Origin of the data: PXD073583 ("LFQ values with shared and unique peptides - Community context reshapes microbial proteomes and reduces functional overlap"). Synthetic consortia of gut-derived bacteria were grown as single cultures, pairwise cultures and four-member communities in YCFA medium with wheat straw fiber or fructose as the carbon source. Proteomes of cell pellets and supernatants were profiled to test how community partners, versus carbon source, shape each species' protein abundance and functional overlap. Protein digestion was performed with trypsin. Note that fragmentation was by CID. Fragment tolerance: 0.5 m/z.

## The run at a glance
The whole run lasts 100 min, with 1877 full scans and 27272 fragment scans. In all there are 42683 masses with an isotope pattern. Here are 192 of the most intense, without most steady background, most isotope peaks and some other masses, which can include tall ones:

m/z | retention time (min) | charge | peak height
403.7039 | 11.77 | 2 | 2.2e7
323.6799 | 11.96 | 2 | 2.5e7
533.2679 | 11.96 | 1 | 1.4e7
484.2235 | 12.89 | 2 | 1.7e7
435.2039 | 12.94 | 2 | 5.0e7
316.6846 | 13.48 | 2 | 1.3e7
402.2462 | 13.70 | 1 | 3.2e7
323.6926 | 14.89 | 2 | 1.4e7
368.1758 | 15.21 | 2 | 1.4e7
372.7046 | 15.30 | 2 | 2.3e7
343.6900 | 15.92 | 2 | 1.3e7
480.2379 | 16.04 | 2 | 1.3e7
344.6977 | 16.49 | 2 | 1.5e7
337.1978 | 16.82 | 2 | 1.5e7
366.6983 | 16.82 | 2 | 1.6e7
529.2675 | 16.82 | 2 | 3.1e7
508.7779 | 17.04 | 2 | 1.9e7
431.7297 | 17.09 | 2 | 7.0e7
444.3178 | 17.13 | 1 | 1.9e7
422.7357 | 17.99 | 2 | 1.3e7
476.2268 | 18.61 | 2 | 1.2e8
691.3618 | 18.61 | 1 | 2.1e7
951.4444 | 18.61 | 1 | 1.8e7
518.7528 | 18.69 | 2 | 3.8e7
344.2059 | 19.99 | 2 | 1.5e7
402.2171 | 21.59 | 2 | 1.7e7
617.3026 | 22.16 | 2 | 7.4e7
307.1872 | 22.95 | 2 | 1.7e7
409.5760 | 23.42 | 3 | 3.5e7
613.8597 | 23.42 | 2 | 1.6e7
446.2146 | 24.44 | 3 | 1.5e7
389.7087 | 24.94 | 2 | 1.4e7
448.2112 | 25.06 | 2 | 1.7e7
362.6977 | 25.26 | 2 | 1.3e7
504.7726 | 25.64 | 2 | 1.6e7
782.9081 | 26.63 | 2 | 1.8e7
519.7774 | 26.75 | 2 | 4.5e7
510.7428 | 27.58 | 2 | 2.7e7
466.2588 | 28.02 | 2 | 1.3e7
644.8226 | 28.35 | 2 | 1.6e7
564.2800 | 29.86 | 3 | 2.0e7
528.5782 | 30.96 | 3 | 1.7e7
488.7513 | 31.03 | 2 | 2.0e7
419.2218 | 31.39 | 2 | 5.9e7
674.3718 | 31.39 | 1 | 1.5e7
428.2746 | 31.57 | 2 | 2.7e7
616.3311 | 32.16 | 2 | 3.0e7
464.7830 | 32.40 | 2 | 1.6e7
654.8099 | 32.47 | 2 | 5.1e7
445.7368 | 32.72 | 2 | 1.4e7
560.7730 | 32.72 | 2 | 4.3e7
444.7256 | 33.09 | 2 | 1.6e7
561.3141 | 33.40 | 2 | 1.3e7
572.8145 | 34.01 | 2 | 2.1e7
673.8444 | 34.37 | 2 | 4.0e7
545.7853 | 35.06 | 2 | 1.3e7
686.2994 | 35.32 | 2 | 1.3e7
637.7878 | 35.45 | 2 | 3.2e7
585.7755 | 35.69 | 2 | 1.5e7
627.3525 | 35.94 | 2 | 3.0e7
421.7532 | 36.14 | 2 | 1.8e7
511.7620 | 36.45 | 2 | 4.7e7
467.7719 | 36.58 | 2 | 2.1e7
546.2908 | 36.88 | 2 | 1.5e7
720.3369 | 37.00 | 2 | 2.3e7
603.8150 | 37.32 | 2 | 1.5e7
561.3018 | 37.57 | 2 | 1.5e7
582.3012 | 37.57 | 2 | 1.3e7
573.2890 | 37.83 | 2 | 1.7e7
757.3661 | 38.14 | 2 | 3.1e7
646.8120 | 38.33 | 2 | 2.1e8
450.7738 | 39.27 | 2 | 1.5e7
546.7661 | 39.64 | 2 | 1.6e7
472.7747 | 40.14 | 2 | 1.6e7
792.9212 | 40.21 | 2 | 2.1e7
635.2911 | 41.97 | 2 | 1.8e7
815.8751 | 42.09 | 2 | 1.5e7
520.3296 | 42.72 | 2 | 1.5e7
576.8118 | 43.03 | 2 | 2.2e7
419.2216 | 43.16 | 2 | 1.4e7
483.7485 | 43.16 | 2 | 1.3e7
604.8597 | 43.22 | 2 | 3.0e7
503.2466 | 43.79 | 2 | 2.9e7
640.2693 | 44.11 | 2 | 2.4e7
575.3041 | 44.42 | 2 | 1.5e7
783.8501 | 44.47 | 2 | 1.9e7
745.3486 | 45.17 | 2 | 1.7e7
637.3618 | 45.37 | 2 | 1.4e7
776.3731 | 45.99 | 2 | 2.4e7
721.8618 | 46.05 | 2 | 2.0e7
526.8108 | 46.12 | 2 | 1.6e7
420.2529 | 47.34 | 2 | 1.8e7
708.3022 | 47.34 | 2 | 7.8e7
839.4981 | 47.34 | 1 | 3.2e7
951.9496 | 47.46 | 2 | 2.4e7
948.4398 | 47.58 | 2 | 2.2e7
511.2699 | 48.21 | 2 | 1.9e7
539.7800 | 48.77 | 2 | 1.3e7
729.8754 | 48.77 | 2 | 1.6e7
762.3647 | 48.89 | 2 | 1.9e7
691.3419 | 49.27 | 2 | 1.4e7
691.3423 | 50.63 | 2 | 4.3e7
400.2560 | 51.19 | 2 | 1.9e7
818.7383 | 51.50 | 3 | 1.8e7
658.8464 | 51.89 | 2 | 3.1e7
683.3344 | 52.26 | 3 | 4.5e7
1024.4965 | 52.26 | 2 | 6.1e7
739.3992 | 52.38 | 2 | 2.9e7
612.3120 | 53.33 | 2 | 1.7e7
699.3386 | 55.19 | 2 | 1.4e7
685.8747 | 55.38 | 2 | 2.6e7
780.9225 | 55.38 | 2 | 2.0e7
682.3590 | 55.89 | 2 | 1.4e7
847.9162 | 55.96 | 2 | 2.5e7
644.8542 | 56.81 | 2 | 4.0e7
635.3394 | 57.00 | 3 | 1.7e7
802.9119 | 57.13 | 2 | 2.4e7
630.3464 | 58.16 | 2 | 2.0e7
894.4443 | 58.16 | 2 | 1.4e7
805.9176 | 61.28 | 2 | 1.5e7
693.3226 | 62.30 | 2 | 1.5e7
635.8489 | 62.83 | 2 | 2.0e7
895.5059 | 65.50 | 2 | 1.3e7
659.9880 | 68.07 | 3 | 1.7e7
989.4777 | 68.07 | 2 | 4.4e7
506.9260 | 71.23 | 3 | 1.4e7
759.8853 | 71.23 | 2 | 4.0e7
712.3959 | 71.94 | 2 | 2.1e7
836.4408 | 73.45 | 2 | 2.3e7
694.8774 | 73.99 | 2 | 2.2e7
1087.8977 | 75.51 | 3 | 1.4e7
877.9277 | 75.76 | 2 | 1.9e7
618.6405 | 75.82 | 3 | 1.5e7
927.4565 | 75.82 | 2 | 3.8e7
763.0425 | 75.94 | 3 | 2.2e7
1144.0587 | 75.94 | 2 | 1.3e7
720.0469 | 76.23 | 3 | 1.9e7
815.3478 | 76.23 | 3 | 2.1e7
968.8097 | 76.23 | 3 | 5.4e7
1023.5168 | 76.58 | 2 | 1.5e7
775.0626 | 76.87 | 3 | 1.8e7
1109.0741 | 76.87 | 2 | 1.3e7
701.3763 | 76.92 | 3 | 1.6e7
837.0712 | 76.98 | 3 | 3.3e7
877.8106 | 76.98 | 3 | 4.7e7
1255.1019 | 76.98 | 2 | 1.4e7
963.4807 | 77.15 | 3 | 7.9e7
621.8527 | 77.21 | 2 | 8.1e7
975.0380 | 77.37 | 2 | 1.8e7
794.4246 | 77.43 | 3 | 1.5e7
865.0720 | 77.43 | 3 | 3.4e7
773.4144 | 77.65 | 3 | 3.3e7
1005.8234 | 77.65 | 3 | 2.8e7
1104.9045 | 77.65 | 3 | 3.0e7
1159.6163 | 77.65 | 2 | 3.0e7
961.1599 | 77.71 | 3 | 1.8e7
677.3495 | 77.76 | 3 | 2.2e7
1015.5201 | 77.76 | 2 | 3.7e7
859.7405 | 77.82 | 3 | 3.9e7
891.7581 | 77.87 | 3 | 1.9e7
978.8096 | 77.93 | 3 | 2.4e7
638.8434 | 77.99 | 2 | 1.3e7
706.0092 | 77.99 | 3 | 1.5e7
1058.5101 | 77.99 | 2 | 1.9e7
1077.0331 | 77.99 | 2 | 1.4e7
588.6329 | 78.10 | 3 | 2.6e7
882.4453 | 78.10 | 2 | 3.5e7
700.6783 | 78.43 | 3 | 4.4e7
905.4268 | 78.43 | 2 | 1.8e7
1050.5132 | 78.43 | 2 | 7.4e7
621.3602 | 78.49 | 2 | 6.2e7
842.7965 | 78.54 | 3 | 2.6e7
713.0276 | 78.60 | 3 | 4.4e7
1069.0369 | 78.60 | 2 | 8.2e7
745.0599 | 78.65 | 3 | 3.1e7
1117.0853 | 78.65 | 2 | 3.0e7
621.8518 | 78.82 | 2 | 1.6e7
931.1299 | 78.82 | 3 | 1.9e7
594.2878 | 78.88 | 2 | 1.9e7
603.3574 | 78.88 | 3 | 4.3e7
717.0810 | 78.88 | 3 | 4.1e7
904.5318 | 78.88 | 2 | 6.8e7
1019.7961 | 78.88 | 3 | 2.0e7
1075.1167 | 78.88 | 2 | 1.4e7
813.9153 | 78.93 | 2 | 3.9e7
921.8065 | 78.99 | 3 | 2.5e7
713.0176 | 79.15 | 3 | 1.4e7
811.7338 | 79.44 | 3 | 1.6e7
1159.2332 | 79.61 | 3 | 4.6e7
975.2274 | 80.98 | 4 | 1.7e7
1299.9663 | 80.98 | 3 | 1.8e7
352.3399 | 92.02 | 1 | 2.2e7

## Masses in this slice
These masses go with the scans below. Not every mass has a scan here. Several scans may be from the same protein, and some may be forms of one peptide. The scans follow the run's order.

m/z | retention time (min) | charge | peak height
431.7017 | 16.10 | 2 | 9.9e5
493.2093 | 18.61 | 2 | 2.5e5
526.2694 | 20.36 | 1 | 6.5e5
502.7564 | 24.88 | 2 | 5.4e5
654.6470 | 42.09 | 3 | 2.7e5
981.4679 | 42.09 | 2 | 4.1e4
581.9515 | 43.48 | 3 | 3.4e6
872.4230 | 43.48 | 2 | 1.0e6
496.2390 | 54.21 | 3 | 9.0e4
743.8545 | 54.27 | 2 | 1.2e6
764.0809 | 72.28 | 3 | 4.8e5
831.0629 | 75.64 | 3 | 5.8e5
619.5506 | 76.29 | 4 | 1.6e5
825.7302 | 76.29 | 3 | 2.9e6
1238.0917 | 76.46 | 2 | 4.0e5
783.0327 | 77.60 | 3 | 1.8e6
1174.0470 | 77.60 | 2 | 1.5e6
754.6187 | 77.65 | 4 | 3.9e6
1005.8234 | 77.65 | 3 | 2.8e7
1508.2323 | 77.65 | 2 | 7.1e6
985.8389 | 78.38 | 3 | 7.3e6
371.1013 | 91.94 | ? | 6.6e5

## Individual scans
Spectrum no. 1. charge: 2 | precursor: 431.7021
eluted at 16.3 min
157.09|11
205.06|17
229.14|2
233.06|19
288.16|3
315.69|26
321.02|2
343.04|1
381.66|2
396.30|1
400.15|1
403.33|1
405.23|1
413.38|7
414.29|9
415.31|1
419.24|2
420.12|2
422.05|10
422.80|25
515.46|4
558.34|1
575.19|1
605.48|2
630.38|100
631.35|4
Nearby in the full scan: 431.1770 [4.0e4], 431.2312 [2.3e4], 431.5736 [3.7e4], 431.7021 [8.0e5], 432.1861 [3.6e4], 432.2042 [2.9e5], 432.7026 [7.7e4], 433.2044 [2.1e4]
Assignment: TMPADEAK
Estimated probability: 0.30
Other contenders: nothing close
Marked peaks: {"205.06": "a2", "233.06": "b2", "315.69": "y6 2+", "381.66": "y7 2+", "422.80": "prec-H2O 2+", "630.38": "y6", "631.35": "y6 isotope"}

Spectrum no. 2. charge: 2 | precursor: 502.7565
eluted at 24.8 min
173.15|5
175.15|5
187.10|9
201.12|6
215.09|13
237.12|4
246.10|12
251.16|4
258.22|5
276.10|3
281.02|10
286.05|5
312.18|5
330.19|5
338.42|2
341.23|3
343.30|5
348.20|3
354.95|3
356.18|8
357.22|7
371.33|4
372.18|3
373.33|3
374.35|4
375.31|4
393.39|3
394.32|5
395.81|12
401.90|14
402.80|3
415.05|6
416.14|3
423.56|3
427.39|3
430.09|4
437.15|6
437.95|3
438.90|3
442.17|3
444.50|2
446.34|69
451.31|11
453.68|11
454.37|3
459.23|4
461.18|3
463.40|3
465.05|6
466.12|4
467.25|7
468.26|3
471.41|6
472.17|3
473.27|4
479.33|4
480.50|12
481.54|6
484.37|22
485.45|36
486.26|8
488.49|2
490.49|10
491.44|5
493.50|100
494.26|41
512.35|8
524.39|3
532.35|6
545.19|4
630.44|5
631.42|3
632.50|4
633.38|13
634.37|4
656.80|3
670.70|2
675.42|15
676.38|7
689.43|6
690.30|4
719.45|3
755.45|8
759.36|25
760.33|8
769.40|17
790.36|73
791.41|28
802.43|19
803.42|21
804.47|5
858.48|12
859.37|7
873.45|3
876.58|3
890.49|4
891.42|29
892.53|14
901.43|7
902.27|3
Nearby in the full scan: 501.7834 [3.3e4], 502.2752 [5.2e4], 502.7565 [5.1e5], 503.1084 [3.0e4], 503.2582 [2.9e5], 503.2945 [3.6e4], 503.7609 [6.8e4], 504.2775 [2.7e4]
Assignment: ITDYHEVK
Estimated probability: 0.99
Other contenders: nothing close
Marked peaks: {"187.10": "a2", "215.09": "b2", "246.10": "y2", "312.18": "b3-H2O", "330.19": "b3", "395.81": "y6 2+", "446.34": "y7 2+", "493.50": "prec-H2O 2+", "512.35": "y4", "630.44": "b5", "675.42": "y5", "676.38": "y5 isotope", "759.36": "b6", "760.33": "b6 isotope", "790.36": "y6", "791.41": "y6 isotope", "858.48": "b7", "859.37": "b7 isotope", "873.45": "y7-H2O", "891.42": "y7", "892.53": "y7 isotope"}

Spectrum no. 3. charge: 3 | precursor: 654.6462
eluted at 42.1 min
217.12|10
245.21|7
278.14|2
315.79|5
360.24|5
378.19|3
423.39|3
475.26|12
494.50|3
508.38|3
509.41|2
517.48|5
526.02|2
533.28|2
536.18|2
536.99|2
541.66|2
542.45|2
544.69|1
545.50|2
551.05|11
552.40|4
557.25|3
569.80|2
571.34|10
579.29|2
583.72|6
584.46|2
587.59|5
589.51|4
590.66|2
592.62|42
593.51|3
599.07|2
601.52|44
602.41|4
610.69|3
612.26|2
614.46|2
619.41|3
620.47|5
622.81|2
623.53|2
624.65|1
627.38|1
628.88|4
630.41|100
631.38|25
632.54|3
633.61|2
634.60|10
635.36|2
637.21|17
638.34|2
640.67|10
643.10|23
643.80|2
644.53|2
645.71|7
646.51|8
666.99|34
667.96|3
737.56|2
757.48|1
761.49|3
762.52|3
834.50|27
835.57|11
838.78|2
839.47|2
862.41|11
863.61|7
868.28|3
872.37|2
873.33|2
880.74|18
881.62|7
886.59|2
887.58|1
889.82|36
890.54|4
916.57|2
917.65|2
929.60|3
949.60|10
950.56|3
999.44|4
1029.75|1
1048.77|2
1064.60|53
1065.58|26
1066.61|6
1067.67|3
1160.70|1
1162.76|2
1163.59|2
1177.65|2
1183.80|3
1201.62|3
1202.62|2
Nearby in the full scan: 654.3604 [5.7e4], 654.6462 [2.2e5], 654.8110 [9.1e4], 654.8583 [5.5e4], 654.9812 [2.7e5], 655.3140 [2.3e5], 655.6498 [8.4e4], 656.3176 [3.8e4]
Assignment: AITDYHEVK[+43.0058]TMPADEAK
Estimated probability: 0.85
Other contenders: nothing close
Marked peaks: {"517.48": "y9 2+", "551.05": "b9 2+", "601.52": "b10 2+", "630.41": "y6", "666.99": "b11 2+", "761.49": "y7", "862.41": "y8", "863.61": "y8 isotope", "880.74": "y15-H2O 2+ or y15-NH3 2+", "889.82": "y15 2+", "929.60": "b8", "1201.62": "b10", "1202.62": "b10 isotope"}

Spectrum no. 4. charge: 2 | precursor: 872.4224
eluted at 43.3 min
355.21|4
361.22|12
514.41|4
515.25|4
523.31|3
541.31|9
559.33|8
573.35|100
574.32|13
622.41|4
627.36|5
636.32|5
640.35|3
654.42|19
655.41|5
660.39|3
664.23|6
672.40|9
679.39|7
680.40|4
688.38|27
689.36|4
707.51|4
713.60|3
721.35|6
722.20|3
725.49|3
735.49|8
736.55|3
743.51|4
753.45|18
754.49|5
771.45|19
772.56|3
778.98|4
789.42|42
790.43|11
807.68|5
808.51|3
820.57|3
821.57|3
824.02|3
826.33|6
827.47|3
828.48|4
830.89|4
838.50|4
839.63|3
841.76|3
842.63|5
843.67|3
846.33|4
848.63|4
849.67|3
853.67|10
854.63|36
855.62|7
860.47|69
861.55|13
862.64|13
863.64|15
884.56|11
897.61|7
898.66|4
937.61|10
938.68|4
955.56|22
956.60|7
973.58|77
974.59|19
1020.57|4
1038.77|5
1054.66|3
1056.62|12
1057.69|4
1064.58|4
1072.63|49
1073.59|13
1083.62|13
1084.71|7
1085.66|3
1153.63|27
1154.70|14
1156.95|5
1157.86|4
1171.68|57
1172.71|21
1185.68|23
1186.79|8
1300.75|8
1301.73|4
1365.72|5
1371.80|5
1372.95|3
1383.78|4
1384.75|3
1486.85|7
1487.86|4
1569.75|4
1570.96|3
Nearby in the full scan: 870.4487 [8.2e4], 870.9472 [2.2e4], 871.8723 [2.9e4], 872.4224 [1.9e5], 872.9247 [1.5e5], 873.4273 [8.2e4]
Assignment: EKDADIVLATDPDADR
Estimated probability: 0.99
Other contenders: nothing close
Marked peaks: {"355.21": "b3-H2O", "361.22": "y3", "541.31": "b5-H2O", "559.33": "b5", "573.35": "y5", "574.32": "y5 isotope", "654.42": "b6-H2O", "672.40": "b6", "688.38": "y6", "689.36": "y6 isotope", "743.51": "a7", "753.45": "b7-H2O", "771.45": "b7", "772.56": "b7 isotope", "789.42": "y7", "790.43": "y7 isotope", "860.47": "y8", "861.55": "y8 isotope", "863.64": "prec-H2O 2+", "884.56": "b8", "937.61": "b9-H2O", "955.56": "b9", "973.58": "y9", "974.59": "y9 isotope", "1054.66": "y10-H2O", "1056.62": "b10", "1057.69": "b10 isotope", "1072.63": "y10", "1073.59": "y10 isotope", "1153.63": "b11-H2O", "1154.70": "b11-H2O isotope", "1171.68": "b11", "1172.71": "b11 isotope", "1185.68": "y11", "1186.79": "y11 isotope", "1300.75": "y12", "1301.73": "y12 isotope", "1365.72": "b13-H2O", "1371.80": "y13", "1372.95": "y13 isotope", "1383.78": "b13", "1384.75": "b13 isotope", "1486.85": "y14", "1487.86": "y14 isotope", "1569.75": "b15"}

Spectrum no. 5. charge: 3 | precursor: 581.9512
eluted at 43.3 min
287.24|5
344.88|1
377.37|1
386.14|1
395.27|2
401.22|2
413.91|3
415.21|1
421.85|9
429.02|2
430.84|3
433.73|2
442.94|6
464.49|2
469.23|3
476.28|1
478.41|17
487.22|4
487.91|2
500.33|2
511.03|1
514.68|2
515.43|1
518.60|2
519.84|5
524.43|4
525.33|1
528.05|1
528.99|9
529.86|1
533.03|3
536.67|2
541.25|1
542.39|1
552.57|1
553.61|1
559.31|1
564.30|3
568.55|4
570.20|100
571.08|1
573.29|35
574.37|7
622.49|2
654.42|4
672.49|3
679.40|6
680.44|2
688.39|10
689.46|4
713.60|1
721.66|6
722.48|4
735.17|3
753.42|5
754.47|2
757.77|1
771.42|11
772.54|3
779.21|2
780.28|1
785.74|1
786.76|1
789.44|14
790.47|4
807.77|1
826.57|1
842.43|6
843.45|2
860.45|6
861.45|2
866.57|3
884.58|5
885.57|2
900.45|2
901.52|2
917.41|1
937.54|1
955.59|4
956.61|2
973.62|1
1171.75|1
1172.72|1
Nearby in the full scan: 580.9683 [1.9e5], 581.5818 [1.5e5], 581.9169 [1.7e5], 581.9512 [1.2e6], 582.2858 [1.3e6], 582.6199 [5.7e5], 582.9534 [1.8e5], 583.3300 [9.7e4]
Same neutral mass as scan 4, in a different charge state and at about the same time. Recurring here: that scan's b6, b7, b8, b9, y5, y6, y7 and y8.
Assignment: EKDADIVLATDPDADR
Estimated probability: 0.99
Other contenders: nothing close
Marked peaks: {"287.24": "y5 2+", "395.27": "y7 2+", "421.85": "y8-H2O 2+", "430.84": "y8 2+", "442.94": "b8 2+", "478.41": "b9 2+ or y9-H2O 2+", "487.22": "y9 2+", "528.99": "b10 2+", "573.29": "y5", "574.37": "y5 isotope", "654.42": "b6-H2O", "672.49": "b6", "688.39": "y6", "689.46": "y6 isotope", "753.42": "b7-H2O", "754.47": "b7-H2O isotope", "771.42": "b7", "772.54": "b7 isotope", "789.44": "y7", "790.47": "y7 isotope", "842.43": "y8-H2O", "843.45": "y8-H2O isotope", "860.45": "y8", "861.45": "y8 isotope", "866.57": "b8-H2O", "884.58": "b8", "885.57": "b8 isotope", "955.59": "b9", "956.61": "b9 isotope"}

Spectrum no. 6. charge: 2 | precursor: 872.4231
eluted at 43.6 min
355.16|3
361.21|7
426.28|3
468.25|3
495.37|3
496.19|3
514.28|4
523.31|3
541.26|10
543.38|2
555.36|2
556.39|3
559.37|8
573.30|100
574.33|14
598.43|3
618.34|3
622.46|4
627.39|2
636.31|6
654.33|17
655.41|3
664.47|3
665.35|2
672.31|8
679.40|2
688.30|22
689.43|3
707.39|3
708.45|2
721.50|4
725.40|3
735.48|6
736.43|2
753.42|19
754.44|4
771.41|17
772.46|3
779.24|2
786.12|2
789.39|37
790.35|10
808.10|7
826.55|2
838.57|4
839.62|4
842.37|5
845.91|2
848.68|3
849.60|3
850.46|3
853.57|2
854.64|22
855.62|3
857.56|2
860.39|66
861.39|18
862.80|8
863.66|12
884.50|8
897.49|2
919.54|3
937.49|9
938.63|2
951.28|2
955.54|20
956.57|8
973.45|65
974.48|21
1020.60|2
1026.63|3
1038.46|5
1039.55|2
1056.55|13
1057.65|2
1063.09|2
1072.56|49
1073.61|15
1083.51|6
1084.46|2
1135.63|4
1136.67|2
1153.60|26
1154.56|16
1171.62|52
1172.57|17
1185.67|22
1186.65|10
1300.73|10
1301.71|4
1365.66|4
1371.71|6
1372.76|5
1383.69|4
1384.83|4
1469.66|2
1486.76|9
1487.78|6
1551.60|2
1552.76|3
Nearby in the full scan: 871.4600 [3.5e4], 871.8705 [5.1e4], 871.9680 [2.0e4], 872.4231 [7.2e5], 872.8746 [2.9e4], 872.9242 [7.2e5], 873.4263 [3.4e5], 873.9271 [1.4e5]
The same neutral mass as scan 5, at another charge and at about the same time. Shared peaks include scan 5's b6, b7, b8, b9, y5, y6, y7 and y8.
Assignment: EKDADIVLATDPDADR
Estimated probability: 0.99
Other contenders: nothing close
Marked peaks: {"355.16": "b3-H2O", "361.21": "y3", "426.28": "b4-H2O", "541.26": "b5-H2O", "555.36": "y5-H2O", "559.37": "b5", "573.30": "y5", "574.33": "y5 isotope", "654.33": "b6-H2O", "672.31": "b6", "688.30": "y6", "689.43": "y6 isotope", "753.42": "b7-H2O", "771.41": "b7", "772.46": "b7 isotope", "789.39": "y7", "790.35": "y7 isotope", "842.37": "y8-H2O", "860.39": "y8", "861.39": "y8 isotope", "863.66": "prec-H2O 2+", "884.50": "b8", "937.49": "b9-H2O", "955.54": "b9", "956.57": "b9 isotope", "973.45": "y9", "974.48": "y9 isotope", "1056.55": "b10", "1057.65": "b10 isotope", "1072.56": "y10", "1073.61": "y10 isotope", "1153.60": "b11-H2O", "1171.62": "b11", "1172.57": "b11 isotope", "1185.67": "y11", "1186.65": "y11 isotope", "1300.73": "y12", "1301.71": "y12 isotope", "1365.66": "b13-H2O", "1371.71": "y13", "1372.76": "y13 isotope", "1383.69": "b13", "1384.83": "b13 isotope", "1469.66": "y14-NH3", "1486.76": "y14", "1487.78": "y14 isotope", "1552.76": "b15-NH3"}

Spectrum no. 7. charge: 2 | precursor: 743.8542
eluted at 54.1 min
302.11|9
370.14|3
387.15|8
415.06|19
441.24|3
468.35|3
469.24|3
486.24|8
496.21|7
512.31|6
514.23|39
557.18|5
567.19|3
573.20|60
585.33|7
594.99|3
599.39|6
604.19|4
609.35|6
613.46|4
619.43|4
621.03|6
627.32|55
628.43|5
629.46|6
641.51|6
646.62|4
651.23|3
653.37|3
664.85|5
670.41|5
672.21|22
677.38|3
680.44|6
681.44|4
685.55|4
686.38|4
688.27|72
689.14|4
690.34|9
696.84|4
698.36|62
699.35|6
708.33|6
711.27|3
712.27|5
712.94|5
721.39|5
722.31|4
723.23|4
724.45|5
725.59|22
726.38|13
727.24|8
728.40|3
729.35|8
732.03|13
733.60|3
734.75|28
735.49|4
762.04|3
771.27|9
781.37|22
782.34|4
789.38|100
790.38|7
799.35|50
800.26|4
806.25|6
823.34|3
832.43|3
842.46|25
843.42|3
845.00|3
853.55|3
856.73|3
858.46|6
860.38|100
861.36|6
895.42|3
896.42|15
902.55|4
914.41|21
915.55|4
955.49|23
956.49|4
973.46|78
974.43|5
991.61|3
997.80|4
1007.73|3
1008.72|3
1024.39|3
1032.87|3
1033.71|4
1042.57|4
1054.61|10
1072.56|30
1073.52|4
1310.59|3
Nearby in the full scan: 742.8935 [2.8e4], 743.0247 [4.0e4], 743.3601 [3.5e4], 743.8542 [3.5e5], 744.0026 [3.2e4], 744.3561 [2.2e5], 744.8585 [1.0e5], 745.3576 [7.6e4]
Against scan 4, the neutral mass is about 257.14 Da lighter. Recurring here: scan 4's y5, y6, y7, y8, y9 and y10. Shifted by that mass: that scan's b5 to 302.11 (b3 here), b6 to 415.06 (b4 here), b7 to 514.23 (b5 here), b8 to 627.32 (b6 here), b9 to 698.36 (b7 here).
Assignment: DADIVLATDPDADR
Estimated probability: 0.98
Other contenders: nothing close
Marked peaks: {"302.11": "b3", "387.15": "a4", "415.06": "b4", "486.24": "a5", "496.21": "b5-H2O", "514.23": "b5", "573.20": "y5", "599.39": "a6", "609.35": "b6-H2O", "627.32": "b6", "628.43": "b6 isotope", "680.44": "b7-H2O", "688.27": "y6", "689.14": "y6 isotope", "698.36": "b7", "699.35": "b7 isotope", "734.75": "prec-H2O 2+", "771.27": "y7-H2O", "781.37": "b8-H2O", "782.34": "b8-H2O isotope", "789.38": "y7", "790.38": "y7 isotope", "799.35": "b8", "800.26": "b8 isotope", "860.38": "y8", "861.36": "y8 isotope", "896.42": "b9-H2O", "914.41": "b9", "915.55": "b9 isotope", "955.49": "y9-H2O", "973.46": "y9", "974.43": "y9 isotope", "1072.56": "y10", "1073.52": "y10 isotope"}

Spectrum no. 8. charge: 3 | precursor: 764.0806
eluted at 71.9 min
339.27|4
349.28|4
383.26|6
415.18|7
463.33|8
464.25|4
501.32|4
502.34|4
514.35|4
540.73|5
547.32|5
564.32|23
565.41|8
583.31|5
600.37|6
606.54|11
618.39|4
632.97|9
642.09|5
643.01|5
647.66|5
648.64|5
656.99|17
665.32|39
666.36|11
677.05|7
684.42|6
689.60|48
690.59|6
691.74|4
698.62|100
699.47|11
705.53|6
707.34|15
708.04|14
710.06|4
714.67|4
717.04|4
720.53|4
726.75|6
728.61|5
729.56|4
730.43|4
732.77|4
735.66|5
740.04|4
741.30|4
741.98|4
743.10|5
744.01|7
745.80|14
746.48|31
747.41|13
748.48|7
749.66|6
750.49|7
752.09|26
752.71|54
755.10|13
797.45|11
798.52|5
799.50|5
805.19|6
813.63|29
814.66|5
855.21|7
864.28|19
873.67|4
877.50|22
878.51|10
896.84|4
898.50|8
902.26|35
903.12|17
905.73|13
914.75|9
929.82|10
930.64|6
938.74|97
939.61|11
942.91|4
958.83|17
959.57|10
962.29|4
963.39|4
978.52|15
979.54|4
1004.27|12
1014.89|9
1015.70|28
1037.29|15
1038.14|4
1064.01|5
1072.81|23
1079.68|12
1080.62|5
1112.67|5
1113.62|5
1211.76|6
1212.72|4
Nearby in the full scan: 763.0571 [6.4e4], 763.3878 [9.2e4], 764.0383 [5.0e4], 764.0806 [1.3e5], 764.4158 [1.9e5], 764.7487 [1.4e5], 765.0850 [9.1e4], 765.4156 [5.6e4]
Assignment: LGLMPERPAFVTTIVTTNMAK
Estimated probability: 0.99
Other contenders: nothing close
Marked peaks: {"349.28": "y3", "415.18": "b4", "463.33": "y4", "464.25": "y4 isotope", "564.32": "y5", "565.41": "y5 isotope", "606.54": "b11 2+", "656.99": "b12 2+", "665.32": "y6", "666.36": "y6 isotope", "698.62": "b13-H2O 2+ or y13 2+", "707.34": "b13 2+", "746.48": "y7-H2O", "755.10": "b14-H2O 2+", "797.45": "b7", "798.52": "b7 isotope", "813.63": "b15 2+", "864.28": "b16 2+", "877.50": "y8", "878.51": "y8 isotope", "905.73": "b17-H2O 2+", "914.75": "b17 2+", "938.74": "y17 2+", "978.52": "y9", "979.54": "y9 isotope", "1004.27": "y18 2+", "1037.29": "b19 2+", "1072.81": "b20 2+", "1079.68": "y10", "1080.62": "y10 isotope", "1112.67": "b10", "1211.76": "b11", "1212.72": "b11 isotope"}

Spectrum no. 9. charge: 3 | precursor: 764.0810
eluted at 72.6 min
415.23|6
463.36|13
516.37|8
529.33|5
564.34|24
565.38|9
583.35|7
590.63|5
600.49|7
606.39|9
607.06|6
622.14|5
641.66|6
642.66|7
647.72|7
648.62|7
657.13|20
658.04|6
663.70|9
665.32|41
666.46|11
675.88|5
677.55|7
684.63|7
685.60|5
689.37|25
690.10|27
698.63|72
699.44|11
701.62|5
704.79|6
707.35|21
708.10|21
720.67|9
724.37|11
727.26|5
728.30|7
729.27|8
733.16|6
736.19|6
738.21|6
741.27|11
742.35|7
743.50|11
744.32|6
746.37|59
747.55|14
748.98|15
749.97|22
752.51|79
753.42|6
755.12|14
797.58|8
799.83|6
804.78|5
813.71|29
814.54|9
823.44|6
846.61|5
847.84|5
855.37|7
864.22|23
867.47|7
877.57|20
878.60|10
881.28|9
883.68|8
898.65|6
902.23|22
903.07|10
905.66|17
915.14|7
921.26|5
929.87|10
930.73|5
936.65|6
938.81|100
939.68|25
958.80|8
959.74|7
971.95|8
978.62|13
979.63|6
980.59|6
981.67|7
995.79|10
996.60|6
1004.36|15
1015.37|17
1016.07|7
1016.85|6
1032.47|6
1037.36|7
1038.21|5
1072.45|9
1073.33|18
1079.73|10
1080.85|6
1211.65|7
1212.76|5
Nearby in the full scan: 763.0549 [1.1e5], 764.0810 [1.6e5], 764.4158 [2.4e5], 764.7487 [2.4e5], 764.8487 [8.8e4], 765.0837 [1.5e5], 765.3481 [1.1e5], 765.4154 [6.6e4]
The same precursor as scan 8. Shared peaks include that scan's y4, y5, y6, y8, y9, y10, y17 2+ and y18 2+.
Assignment: LGLMPERPAFVTTIVTTNMAK
Estimated probability: 0.99
Other contenders: nothing close
Marked peaks: {"415.23": "b4", "463.36": "y4", "564.34": "y5", "565.38": "y5 isotope", "606.39": "b11 2+", "657.13": "b12 2+", "663.70": "y12 2+", "665.32": "y6", "666.46": "y6 isotope", "698.63": "b13-H2O 2+ or y13 2+", "707.35": "b13 2+", "746.37": "y7-H2O", "755.12": "b14-H2O 2+", "797.58": "b7", "813.71": "b15 2+", "864.22": "b16 2+", "877.57": "y8", "878.60": "y8 isotope", "905.66": "b17-H2O 2+", "938.81": "y17 2+", "978.62": "y9", "979.63": "y9 isotope", "1004.36": "y18 2+", "1079.73": "y10", "1080.85": "y10 isotope", "1211.65": "b11", "1212.76": "b11 isotope"}

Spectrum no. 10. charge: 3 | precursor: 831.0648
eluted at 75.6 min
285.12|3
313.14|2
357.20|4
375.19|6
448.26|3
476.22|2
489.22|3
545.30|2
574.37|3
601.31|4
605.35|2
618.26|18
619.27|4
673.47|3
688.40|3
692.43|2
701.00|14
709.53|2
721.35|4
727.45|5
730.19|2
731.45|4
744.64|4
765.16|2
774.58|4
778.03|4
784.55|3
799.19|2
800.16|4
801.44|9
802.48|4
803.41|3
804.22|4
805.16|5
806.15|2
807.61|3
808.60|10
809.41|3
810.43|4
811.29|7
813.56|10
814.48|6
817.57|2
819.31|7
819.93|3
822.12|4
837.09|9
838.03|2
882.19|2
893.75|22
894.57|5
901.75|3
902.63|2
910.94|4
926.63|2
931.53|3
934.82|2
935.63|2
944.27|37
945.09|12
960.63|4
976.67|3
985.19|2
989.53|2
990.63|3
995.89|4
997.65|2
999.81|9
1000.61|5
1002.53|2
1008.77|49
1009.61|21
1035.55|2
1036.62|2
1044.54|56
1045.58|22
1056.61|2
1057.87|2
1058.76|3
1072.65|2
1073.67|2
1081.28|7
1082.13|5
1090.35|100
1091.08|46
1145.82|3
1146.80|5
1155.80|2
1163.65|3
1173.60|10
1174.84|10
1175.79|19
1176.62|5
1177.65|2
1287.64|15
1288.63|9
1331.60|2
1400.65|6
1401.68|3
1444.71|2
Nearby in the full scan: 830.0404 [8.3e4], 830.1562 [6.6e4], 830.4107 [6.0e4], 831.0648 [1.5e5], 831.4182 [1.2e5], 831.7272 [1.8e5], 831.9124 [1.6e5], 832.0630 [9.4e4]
Assignment: AAGLYETIGQEMDDAYM[+15.9949]VELKK
Estimated probability: 0.80
Other contenders: AAGLYETIGQEM[+15.9949]DDAYMVELKK (0.20)
The peaks do not settle the modification site.
Marked peaks under the best match: {"313.14": "b4", "476.22": "b5", "605.35": "b6", "801.44": "b8-H2O", "802.48": "b8-H2O isotope", "808.60": "y13 2+", "819.31": "b8", "837.09": "y14 2+", "893.75": "y15 2+", "926.63": "y7", "944.27": "y16 2+", "997.65": "y8", "999.81": "y17-H2O 2+ or y17-NH3 2+", "1008.77": "y17 2+", "1090.35": "y18 2+"}

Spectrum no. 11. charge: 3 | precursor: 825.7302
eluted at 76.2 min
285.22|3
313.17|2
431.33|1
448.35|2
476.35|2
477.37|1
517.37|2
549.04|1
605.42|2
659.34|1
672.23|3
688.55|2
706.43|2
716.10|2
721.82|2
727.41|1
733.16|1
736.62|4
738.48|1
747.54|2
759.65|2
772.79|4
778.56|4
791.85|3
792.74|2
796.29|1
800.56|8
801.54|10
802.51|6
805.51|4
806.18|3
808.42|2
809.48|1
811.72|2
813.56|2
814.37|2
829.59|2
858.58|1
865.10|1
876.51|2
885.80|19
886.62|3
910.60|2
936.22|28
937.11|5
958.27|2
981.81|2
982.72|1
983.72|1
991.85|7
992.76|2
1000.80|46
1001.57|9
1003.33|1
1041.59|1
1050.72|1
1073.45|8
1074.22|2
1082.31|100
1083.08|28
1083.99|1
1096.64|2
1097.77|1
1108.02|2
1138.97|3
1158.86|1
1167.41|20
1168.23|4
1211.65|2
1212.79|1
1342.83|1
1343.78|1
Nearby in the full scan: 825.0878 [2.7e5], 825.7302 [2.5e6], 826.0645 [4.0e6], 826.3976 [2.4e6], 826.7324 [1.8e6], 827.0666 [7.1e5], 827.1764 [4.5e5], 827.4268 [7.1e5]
Assignment: AAGLYETIGQEMDDAYMVELKK
Estimated probability: 0.99
Other contenders: nothing close
Marked peaks: {"285.22": "a4", "476.35": "b5", "477.37": "b5 isotope", "706.43": "b7", "721.82": "y18 3+", "736.62": "y12 2+", "747.54": "y6", "759.65": "y19 3+", "778.56": "y20 3+", "800.56": "y13 2+", "801.54": "b8-H2O", "802.51": "b8-H2O isotope", "885.80": "y15 2+", "910.60": "y7", "936.22": "y16 2+", "1000.80": "y17 2+", "1082.31": "y18 2+", "1167.41": "y20 2+"}

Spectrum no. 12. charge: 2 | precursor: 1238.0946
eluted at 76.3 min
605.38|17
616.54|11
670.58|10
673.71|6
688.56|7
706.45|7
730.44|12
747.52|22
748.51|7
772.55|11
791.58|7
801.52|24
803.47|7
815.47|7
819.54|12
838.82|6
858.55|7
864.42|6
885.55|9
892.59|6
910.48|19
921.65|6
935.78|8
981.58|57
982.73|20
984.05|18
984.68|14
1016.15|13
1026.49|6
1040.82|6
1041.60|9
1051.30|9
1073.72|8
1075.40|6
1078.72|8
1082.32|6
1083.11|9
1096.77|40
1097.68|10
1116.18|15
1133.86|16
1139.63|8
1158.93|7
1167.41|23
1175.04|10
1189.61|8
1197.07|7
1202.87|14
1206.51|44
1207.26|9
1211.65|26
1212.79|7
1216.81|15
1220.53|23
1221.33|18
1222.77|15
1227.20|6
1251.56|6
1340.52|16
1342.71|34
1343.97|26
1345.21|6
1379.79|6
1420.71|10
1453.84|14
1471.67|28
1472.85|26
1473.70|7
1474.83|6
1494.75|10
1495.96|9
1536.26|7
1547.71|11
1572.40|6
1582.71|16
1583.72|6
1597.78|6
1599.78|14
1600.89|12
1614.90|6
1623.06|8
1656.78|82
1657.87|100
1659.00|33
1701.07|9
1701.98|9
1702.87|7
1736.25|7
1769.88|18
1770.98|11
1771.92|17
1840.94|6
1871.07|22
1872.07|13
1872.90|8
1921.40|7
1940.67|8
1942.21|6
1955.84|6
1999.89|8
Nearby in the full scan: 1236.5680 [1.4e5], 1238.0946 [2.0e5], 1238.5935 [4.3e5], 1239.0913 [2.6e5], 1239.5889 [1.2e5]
The same neutral mass as scan 11, at another charge and at about the same time. Shared peaks include that scan's b7, y6, y7, y15 2+ and y20 2+.
Assignment: AAGLYETIGQEMDDAYMVELKK
Estimated probability: 0.99
Other contenders: nothing close
Marked peaks: {"605.38": "b6", "616.54": "y5", "706.45": "b7", "730.44": "y6-NH3", "747.52": "y6", "748.51": "y6 isotope", "801.52": "b8-H2O", "819.54": "b8", "858.55": "b9-H2O", "885.55": "y15 2+", "892.59": "y7-H2O", "910.48": "y7", "981.58": "y8", "982.73": "y8 isotope", "1078.72": "y9-H2O", "1096.77": "y9", "1097.68": "y9 isotope", "1167.41": "y20 2+", "1202.87": "y21 2+", "1211.65": "y10", "1212.79": "y10 isotope", "1342.71": "y11", "1379.79": "b13", "1471.67": "y12", "1472.85": "y12 isotope", "1494.75": "b14", "1547.71": "b15-H2O", "1599.78": "y13", "1600.89": "y13 isotope", "1656.78": "y14", "1657.87": "y14 isotope", "1769.88": "y15", "1770.98": "y15 isotope", "1871.07": "y16", "1872.07": "y16 isotope", "1999.89": "y17"}

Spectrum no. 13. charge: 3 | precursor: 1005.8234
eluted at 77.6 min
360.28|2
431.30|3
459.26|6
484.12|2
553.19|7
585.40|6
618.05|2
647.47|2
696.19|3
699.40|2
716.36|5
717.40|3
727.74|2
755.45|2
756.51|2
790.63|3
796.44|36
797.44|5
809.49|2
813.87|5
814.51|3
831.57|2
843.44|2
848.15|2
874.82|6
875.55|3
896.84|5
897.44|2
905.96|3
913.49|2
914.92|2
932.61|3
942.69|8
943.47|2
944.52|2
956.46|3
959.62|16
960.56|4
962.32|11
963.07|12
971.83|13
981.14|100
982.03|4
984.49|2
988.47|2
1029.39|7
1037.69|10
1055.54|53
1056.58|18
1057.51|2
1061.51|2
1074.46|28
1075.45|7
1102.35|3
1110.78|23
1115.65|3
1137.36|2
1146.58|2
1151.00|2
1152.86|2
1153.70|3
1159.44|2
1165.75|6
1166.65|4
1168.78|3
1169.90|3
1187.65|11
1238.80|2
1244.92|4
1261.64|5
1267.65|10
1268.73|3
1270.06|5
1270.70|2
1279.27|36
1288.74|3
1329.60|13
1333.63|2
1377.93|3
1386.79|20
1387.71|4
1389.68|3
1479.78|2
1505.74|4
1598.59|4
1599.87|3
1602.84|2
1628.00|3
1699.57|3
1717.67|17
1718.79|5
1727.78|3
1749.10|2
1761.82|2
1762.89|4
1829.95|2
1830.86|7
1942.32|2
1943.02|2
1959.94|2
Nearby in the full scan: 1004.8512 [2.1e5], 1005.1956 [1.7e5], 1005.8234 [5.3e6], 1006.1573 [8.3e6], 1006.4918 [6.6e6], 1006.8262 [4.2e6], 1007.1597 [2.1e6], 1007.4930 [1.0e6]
Assignment: VFIVPEQELPDPDFTTLDYPNPEDPK
Estimated probability: 0.99
Other contenders: nothing close
Marked peaks: {"360.28": "b3", "459.26": "b4", "585.40": "y5", "699.40": "y6", "796.44": "y7", "797.44": "y7 isotope", "932.61": "y16 2+", "942.69": "b8", "959.62": "y8", "960.56": "y8 isotope", "971.83": "b17 2+", "981.14": "y17 2+", "1037.69": "y18 2+ or b9-H2O", "1055.54": "b9", "1074.46": "y9", "1075.45": "y9 isotope", "1110.78": "b19 2+", "1187.65": "y10", "1267.65": "b11", "1268.73": "b11 isotope", "1279.27": "y22 2+", "1288.74": "y11", "1329.60": "b23 2+", "1386.79": "b24 2+", "1389.68": "y12", "1479.78": "b13", "1727.78": "b15"}

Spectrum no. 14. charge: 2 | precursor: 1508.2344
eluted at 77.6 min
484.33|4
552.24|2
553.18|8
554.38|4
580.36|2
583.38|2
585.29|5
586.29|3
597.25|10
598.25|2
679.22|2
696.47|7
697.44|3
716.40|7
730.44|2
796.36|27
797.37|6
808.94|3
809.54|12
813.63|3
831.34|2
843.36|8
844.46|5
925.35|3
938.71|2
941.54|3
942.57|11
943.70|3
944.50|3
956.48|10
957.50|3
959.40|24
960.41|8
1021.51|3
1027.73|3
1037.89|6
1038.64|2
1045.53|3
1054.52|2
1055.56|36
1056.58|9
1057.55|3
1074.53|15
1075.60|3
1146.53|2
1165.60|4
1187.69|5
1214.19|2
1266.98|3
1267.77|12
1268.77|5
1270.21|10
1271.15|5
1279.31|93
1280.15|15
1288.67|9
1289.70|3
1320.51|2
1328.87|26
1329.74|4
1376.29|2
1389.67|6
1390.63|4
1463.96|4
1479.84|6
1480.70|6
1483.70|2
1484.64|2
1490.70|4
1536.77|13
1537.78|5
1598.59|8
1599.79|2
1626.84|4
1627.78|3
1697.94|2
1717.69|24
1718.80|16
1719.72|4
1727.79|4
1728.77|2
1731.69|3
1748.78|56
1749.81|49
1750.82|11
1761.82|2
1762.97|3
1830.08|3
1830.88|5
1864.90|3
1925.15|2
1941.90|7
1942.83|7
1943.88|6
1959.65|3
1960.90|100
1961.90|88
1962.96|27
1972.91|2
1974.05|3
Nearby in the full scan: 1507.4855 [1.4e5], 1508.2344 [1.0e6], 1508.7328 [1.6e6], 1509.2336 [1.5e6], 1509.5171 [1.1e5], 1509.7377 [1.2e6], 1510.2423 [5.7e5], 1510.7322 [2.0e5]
The same neutral mass as scan 13, at another charge and at about the same time. Recurring here: that scan's y5, y7, y8, y9, y10, y11, y12 and y22 2+.
Assignment: VFIVPEQELPDPDFTTLDYPNPEDPK
Estimated probability: 0.99
Other contenders: nothing close
Marked peaks: {"585.29": "y5", "796.36": "y7", "797.37": "y7 isotope", "941.54": "y8-H2O", "942.57": "b8", "943.70": "b8 isotope", "959.40": "y8", "960.41": "y8 isotope", "1038.64": "b9-NH3", "1055.56": "b9", "1056.58": "b9 isotope", "1074.53": "y9", "1075.60": "y9 isotope", "1187.69": "y10", "1267.77": "b11", "1268.77": "b11 isotope", "1270.21": "y22-H2O 2+", "1279.31": "y22 2+", "1288.67": "y11", "1289.70": "y11 isotope", "1328.87": "y23 2+", "1389.67": "y12", "1390.63": "y12 isotope", "1479.84": "b13", "1480.70": "b13 isotope", "1536.77": "y13", "1537.78": "y13 isotope", "1626.84": "b14", "1627.78": "b14 isotope", "1727.79": "b15", "1728.77": "b15 isotope", "1748.78": "y15", "1749.81": "y15 isotope", "1941.90": "b17", "1960.90": "y17", "1961.90": "y17 isotope"}

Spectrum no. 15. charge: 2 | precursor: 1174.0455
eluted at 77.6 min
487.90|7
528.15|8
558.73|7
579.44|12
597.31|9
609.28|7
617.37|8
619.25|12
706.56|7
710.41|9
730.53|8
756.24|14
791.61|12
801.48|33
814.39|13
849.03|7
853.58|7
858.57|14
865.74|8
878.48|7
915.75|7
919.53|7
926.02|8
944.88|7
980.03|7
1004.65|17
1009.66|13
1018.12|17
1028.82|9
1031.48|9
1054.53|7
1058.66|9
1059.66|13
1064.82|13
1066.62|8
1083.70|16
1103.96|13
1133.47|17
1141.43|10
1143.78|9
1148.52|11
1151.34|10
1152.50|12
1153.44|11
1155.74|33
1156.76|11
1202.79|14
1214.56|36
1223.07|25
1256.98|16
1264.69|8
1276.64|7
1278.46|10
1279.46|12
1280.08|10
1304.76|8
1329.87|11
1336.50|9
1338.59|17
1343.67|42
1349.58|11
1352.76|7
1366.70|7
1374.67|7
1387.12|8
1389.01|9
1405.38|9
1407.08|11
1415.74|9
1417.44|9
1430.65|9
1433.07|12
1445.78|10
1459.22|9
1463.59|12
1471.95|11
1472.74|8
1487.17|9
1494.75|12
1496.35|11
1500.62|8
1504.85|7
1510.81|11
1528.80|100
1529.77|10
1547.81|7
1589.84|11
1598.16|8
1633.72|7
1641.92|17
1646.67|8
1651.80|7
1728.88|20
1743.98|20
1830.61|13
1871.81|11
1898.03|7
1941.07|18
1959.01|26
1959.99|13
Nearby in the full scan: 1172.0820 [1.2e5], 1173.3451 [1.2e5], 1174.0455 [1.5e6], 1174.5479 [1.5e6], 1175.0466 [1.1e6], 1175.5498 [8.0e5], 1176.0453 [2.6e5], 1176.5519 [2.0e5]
Against scan 12, the neutral mass is about 128.10 Da lighter. Shared peaks include that scan's b7 and b14. Moved by the same mass: that scan's y8 to 853.58 (y7 here), y10 to 1083.70 (y9 here), y11 to 1214.56 (y10 here), y12 to 1343.67 (y11 here), y14 to 1528.80 (y13 here).
Assignment: AAGLYETIGQEMDDAYMVELK
Estimated probability: 0.99
Other contenders: nothing close
Marked peaks: {"706.56": "b7", "791.61": "a8", "801.48": "b8-H2O", "853.58": "y7", "858.57": "b9-H2O", "1004.65": "b10", "1018.12": "y17 2+", "1066.62": "y9-NH3", "1083.70": "y9", "1214.56": "y10", "1264.69": "b12", "1343.67": "y11", "1494.75": "b14", "1510.81": "y13-H2O", "1528.80": "y13", "1529.77": "y13 isotope", "1547.81": "b15-H2O", "1641.92": "y14", "1728.88": "b16", "1959.01": "b18", "1959.99": "b18 isotope"}

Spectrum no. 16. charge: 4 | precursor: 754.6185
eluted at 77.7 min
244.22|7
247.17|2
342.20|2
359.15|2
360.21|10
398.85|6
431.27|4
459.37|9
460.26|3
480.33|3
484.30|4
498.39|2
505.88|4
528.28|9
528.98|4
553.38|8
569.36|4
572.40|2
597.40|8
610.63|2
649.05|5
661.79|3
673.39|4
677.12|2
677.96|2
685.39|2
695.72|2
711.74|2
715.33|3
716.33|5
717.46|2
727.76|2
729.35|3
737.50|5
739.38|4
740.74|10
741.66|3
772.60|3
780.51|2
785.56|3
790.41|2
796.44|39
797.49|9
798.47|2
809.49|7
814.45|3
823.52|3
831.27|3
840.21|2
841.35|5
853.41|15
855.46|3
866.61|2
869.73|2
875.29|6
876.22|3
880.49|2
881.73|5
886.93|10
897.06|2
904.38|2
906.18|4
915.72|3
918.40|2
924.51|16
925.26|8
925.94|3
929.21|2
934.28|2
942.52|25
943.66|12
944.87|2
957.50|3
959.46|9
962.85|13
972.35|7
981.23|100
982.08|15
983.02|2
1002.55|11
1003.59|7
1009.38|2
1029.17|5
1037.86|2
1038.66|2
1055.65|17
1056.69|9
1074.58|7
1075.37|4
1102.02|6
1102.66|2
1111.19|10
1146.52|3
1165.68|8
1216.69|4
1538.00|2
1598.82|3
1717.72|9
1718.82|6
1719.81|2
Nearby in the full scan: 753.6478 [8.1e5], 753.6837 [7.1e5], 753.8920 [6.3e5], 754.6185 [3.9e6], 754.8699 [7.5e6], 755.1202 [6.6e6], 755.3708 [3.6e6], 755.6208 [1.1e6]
Same neutral mass as scan 13, in a different charge state and at about the same time. The peaks in common include scan 13's b3, b4, b8, b9, y7, y8, y9 and y17 2+.
Assignment: VFIVPEQELPDPDFTTLDYPNPEDPK
Estimated probability: 0.99
Other contenders: nothing close
Marked peaks: {"244.22": "y2", "247.17": "b2", "359.15": "y3", "360.21": "b3", "459.37": "b4", "460.26": "b4 isotope", "480.33": "y8 2+", "528.28": "b9 2+ or a5", "740.74": "b13 2+", "785.56": "a7", "796.44": "y7", "797.49": "y7 isotope", "855.46": "b15-H2O 2+", "924.51": "b8-H2O", "942.52": "b8", "943.66": "b8 isotope", "959.46": "y8", "981.23": "y17 2+", "1038.66": "b9-NH3", "1055.65": "b9", "1056.69": "b9 isotope", "1074.58": "y9"}

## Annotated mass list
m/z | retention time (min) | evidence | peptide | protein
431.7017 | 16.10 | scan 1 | TMPADEAK (only a guess) | Phosphoglucomutase (A0A1M6G7G0), if the peptide is right
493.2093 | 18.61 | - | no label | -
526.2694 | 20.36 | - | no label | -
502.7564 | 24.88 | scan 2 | ITDYHEVK | Phosphoglucomutase (A0A1M6G7G0)
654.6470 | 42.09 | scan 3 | AITDYHEVK[+43.0058]TMPADEAK | Phosphoglucomutase (A0A1M6G7G0)
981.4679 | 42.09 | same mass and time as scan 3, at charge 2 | AITDYHEVK[+43.0058]TMPADEAK | Phosphoglucomutase (A0A1M6G7G0)
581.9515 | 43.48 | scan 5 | EKDADIVLATDPDADR | Phosphoglucomutase (A0A1M6G7G0)
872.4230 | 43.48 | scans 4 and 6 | EKDADIVLATDPDADR | Phosphoglucomutase (A0A1M6G7G0)
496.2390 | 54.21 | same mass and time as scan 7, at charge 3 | DADIVLATDPDADR | Phosphoglucomutase (A0A1M6G7G0)
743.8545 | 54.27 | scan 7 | DADIVLATDPDADR | Phosphoglucomutase (A0A1M6G7G0)
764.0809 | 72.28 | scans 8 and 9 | LGLMPERPAFVTTIVTTNMAK | Phosphoglucomutase (A0A1M6G7G0)
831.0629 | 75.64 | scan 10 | AAGLYETIGQEMDDAYM[+15.9949]VELKK (site uncertain) | Phosphoglucomutase (A0A1M6G7G0)
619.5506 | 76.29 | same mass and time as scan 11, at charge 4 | AAGLYETIGQEMDDAYMVELKK | Phosphoglucomutase (A0A1M6G7G0)
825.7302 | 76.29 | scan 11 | AAGLYETIGQEMDDAYMVELKK | Phosphoglucomutase (A0A1M6G7G0)
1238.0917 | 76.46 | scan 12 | AAGLYETIGQEMDDAYMVELKK | Phosphoglucomutase (A0A1M6G7G0)
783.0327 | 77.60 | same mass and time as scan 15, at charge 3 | AAGLYETIGQEMDDAYMVELK | Phosphoglucomutase (A0A1M6G7G0)
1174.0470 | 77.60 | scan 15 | AAGLYETIGQEMDDAYMVELK | Phosphoglucomutase (A0A1M6G7G0)
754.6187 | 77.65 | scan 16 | VFIVPEQELPDPDFTTLDYPNPEDPK | Phosphoglucomutase (A0A1M6G7G0)
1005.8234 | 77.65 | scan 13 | VFIVPEQELPDPDFTTLDYPNPEDPK | Phosphoglucomutase (A0A1M6G7G0)
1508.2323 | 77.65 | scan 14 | VFIVPEQELPDPDFTTLDYPNPEDPK | Phosphoglucomutase (A0A1M6G7G0)
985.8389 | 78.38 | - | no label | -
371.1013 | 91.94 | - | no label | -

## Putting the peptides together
- Scans 2, 3, 4, 5, 6, 7, 8, 9, 10, 11, 12, 13, 14, 15 and 16: 8 peptides of Phosphoglucomutase (SAMN02745229_04039, A0A1M6G7G0, Butyrivibrio fibrisolvens). These scans cover residues 181-219, 261-286, 297-312 and 348-368 of its 580 residues. Scan 1 may belong here too.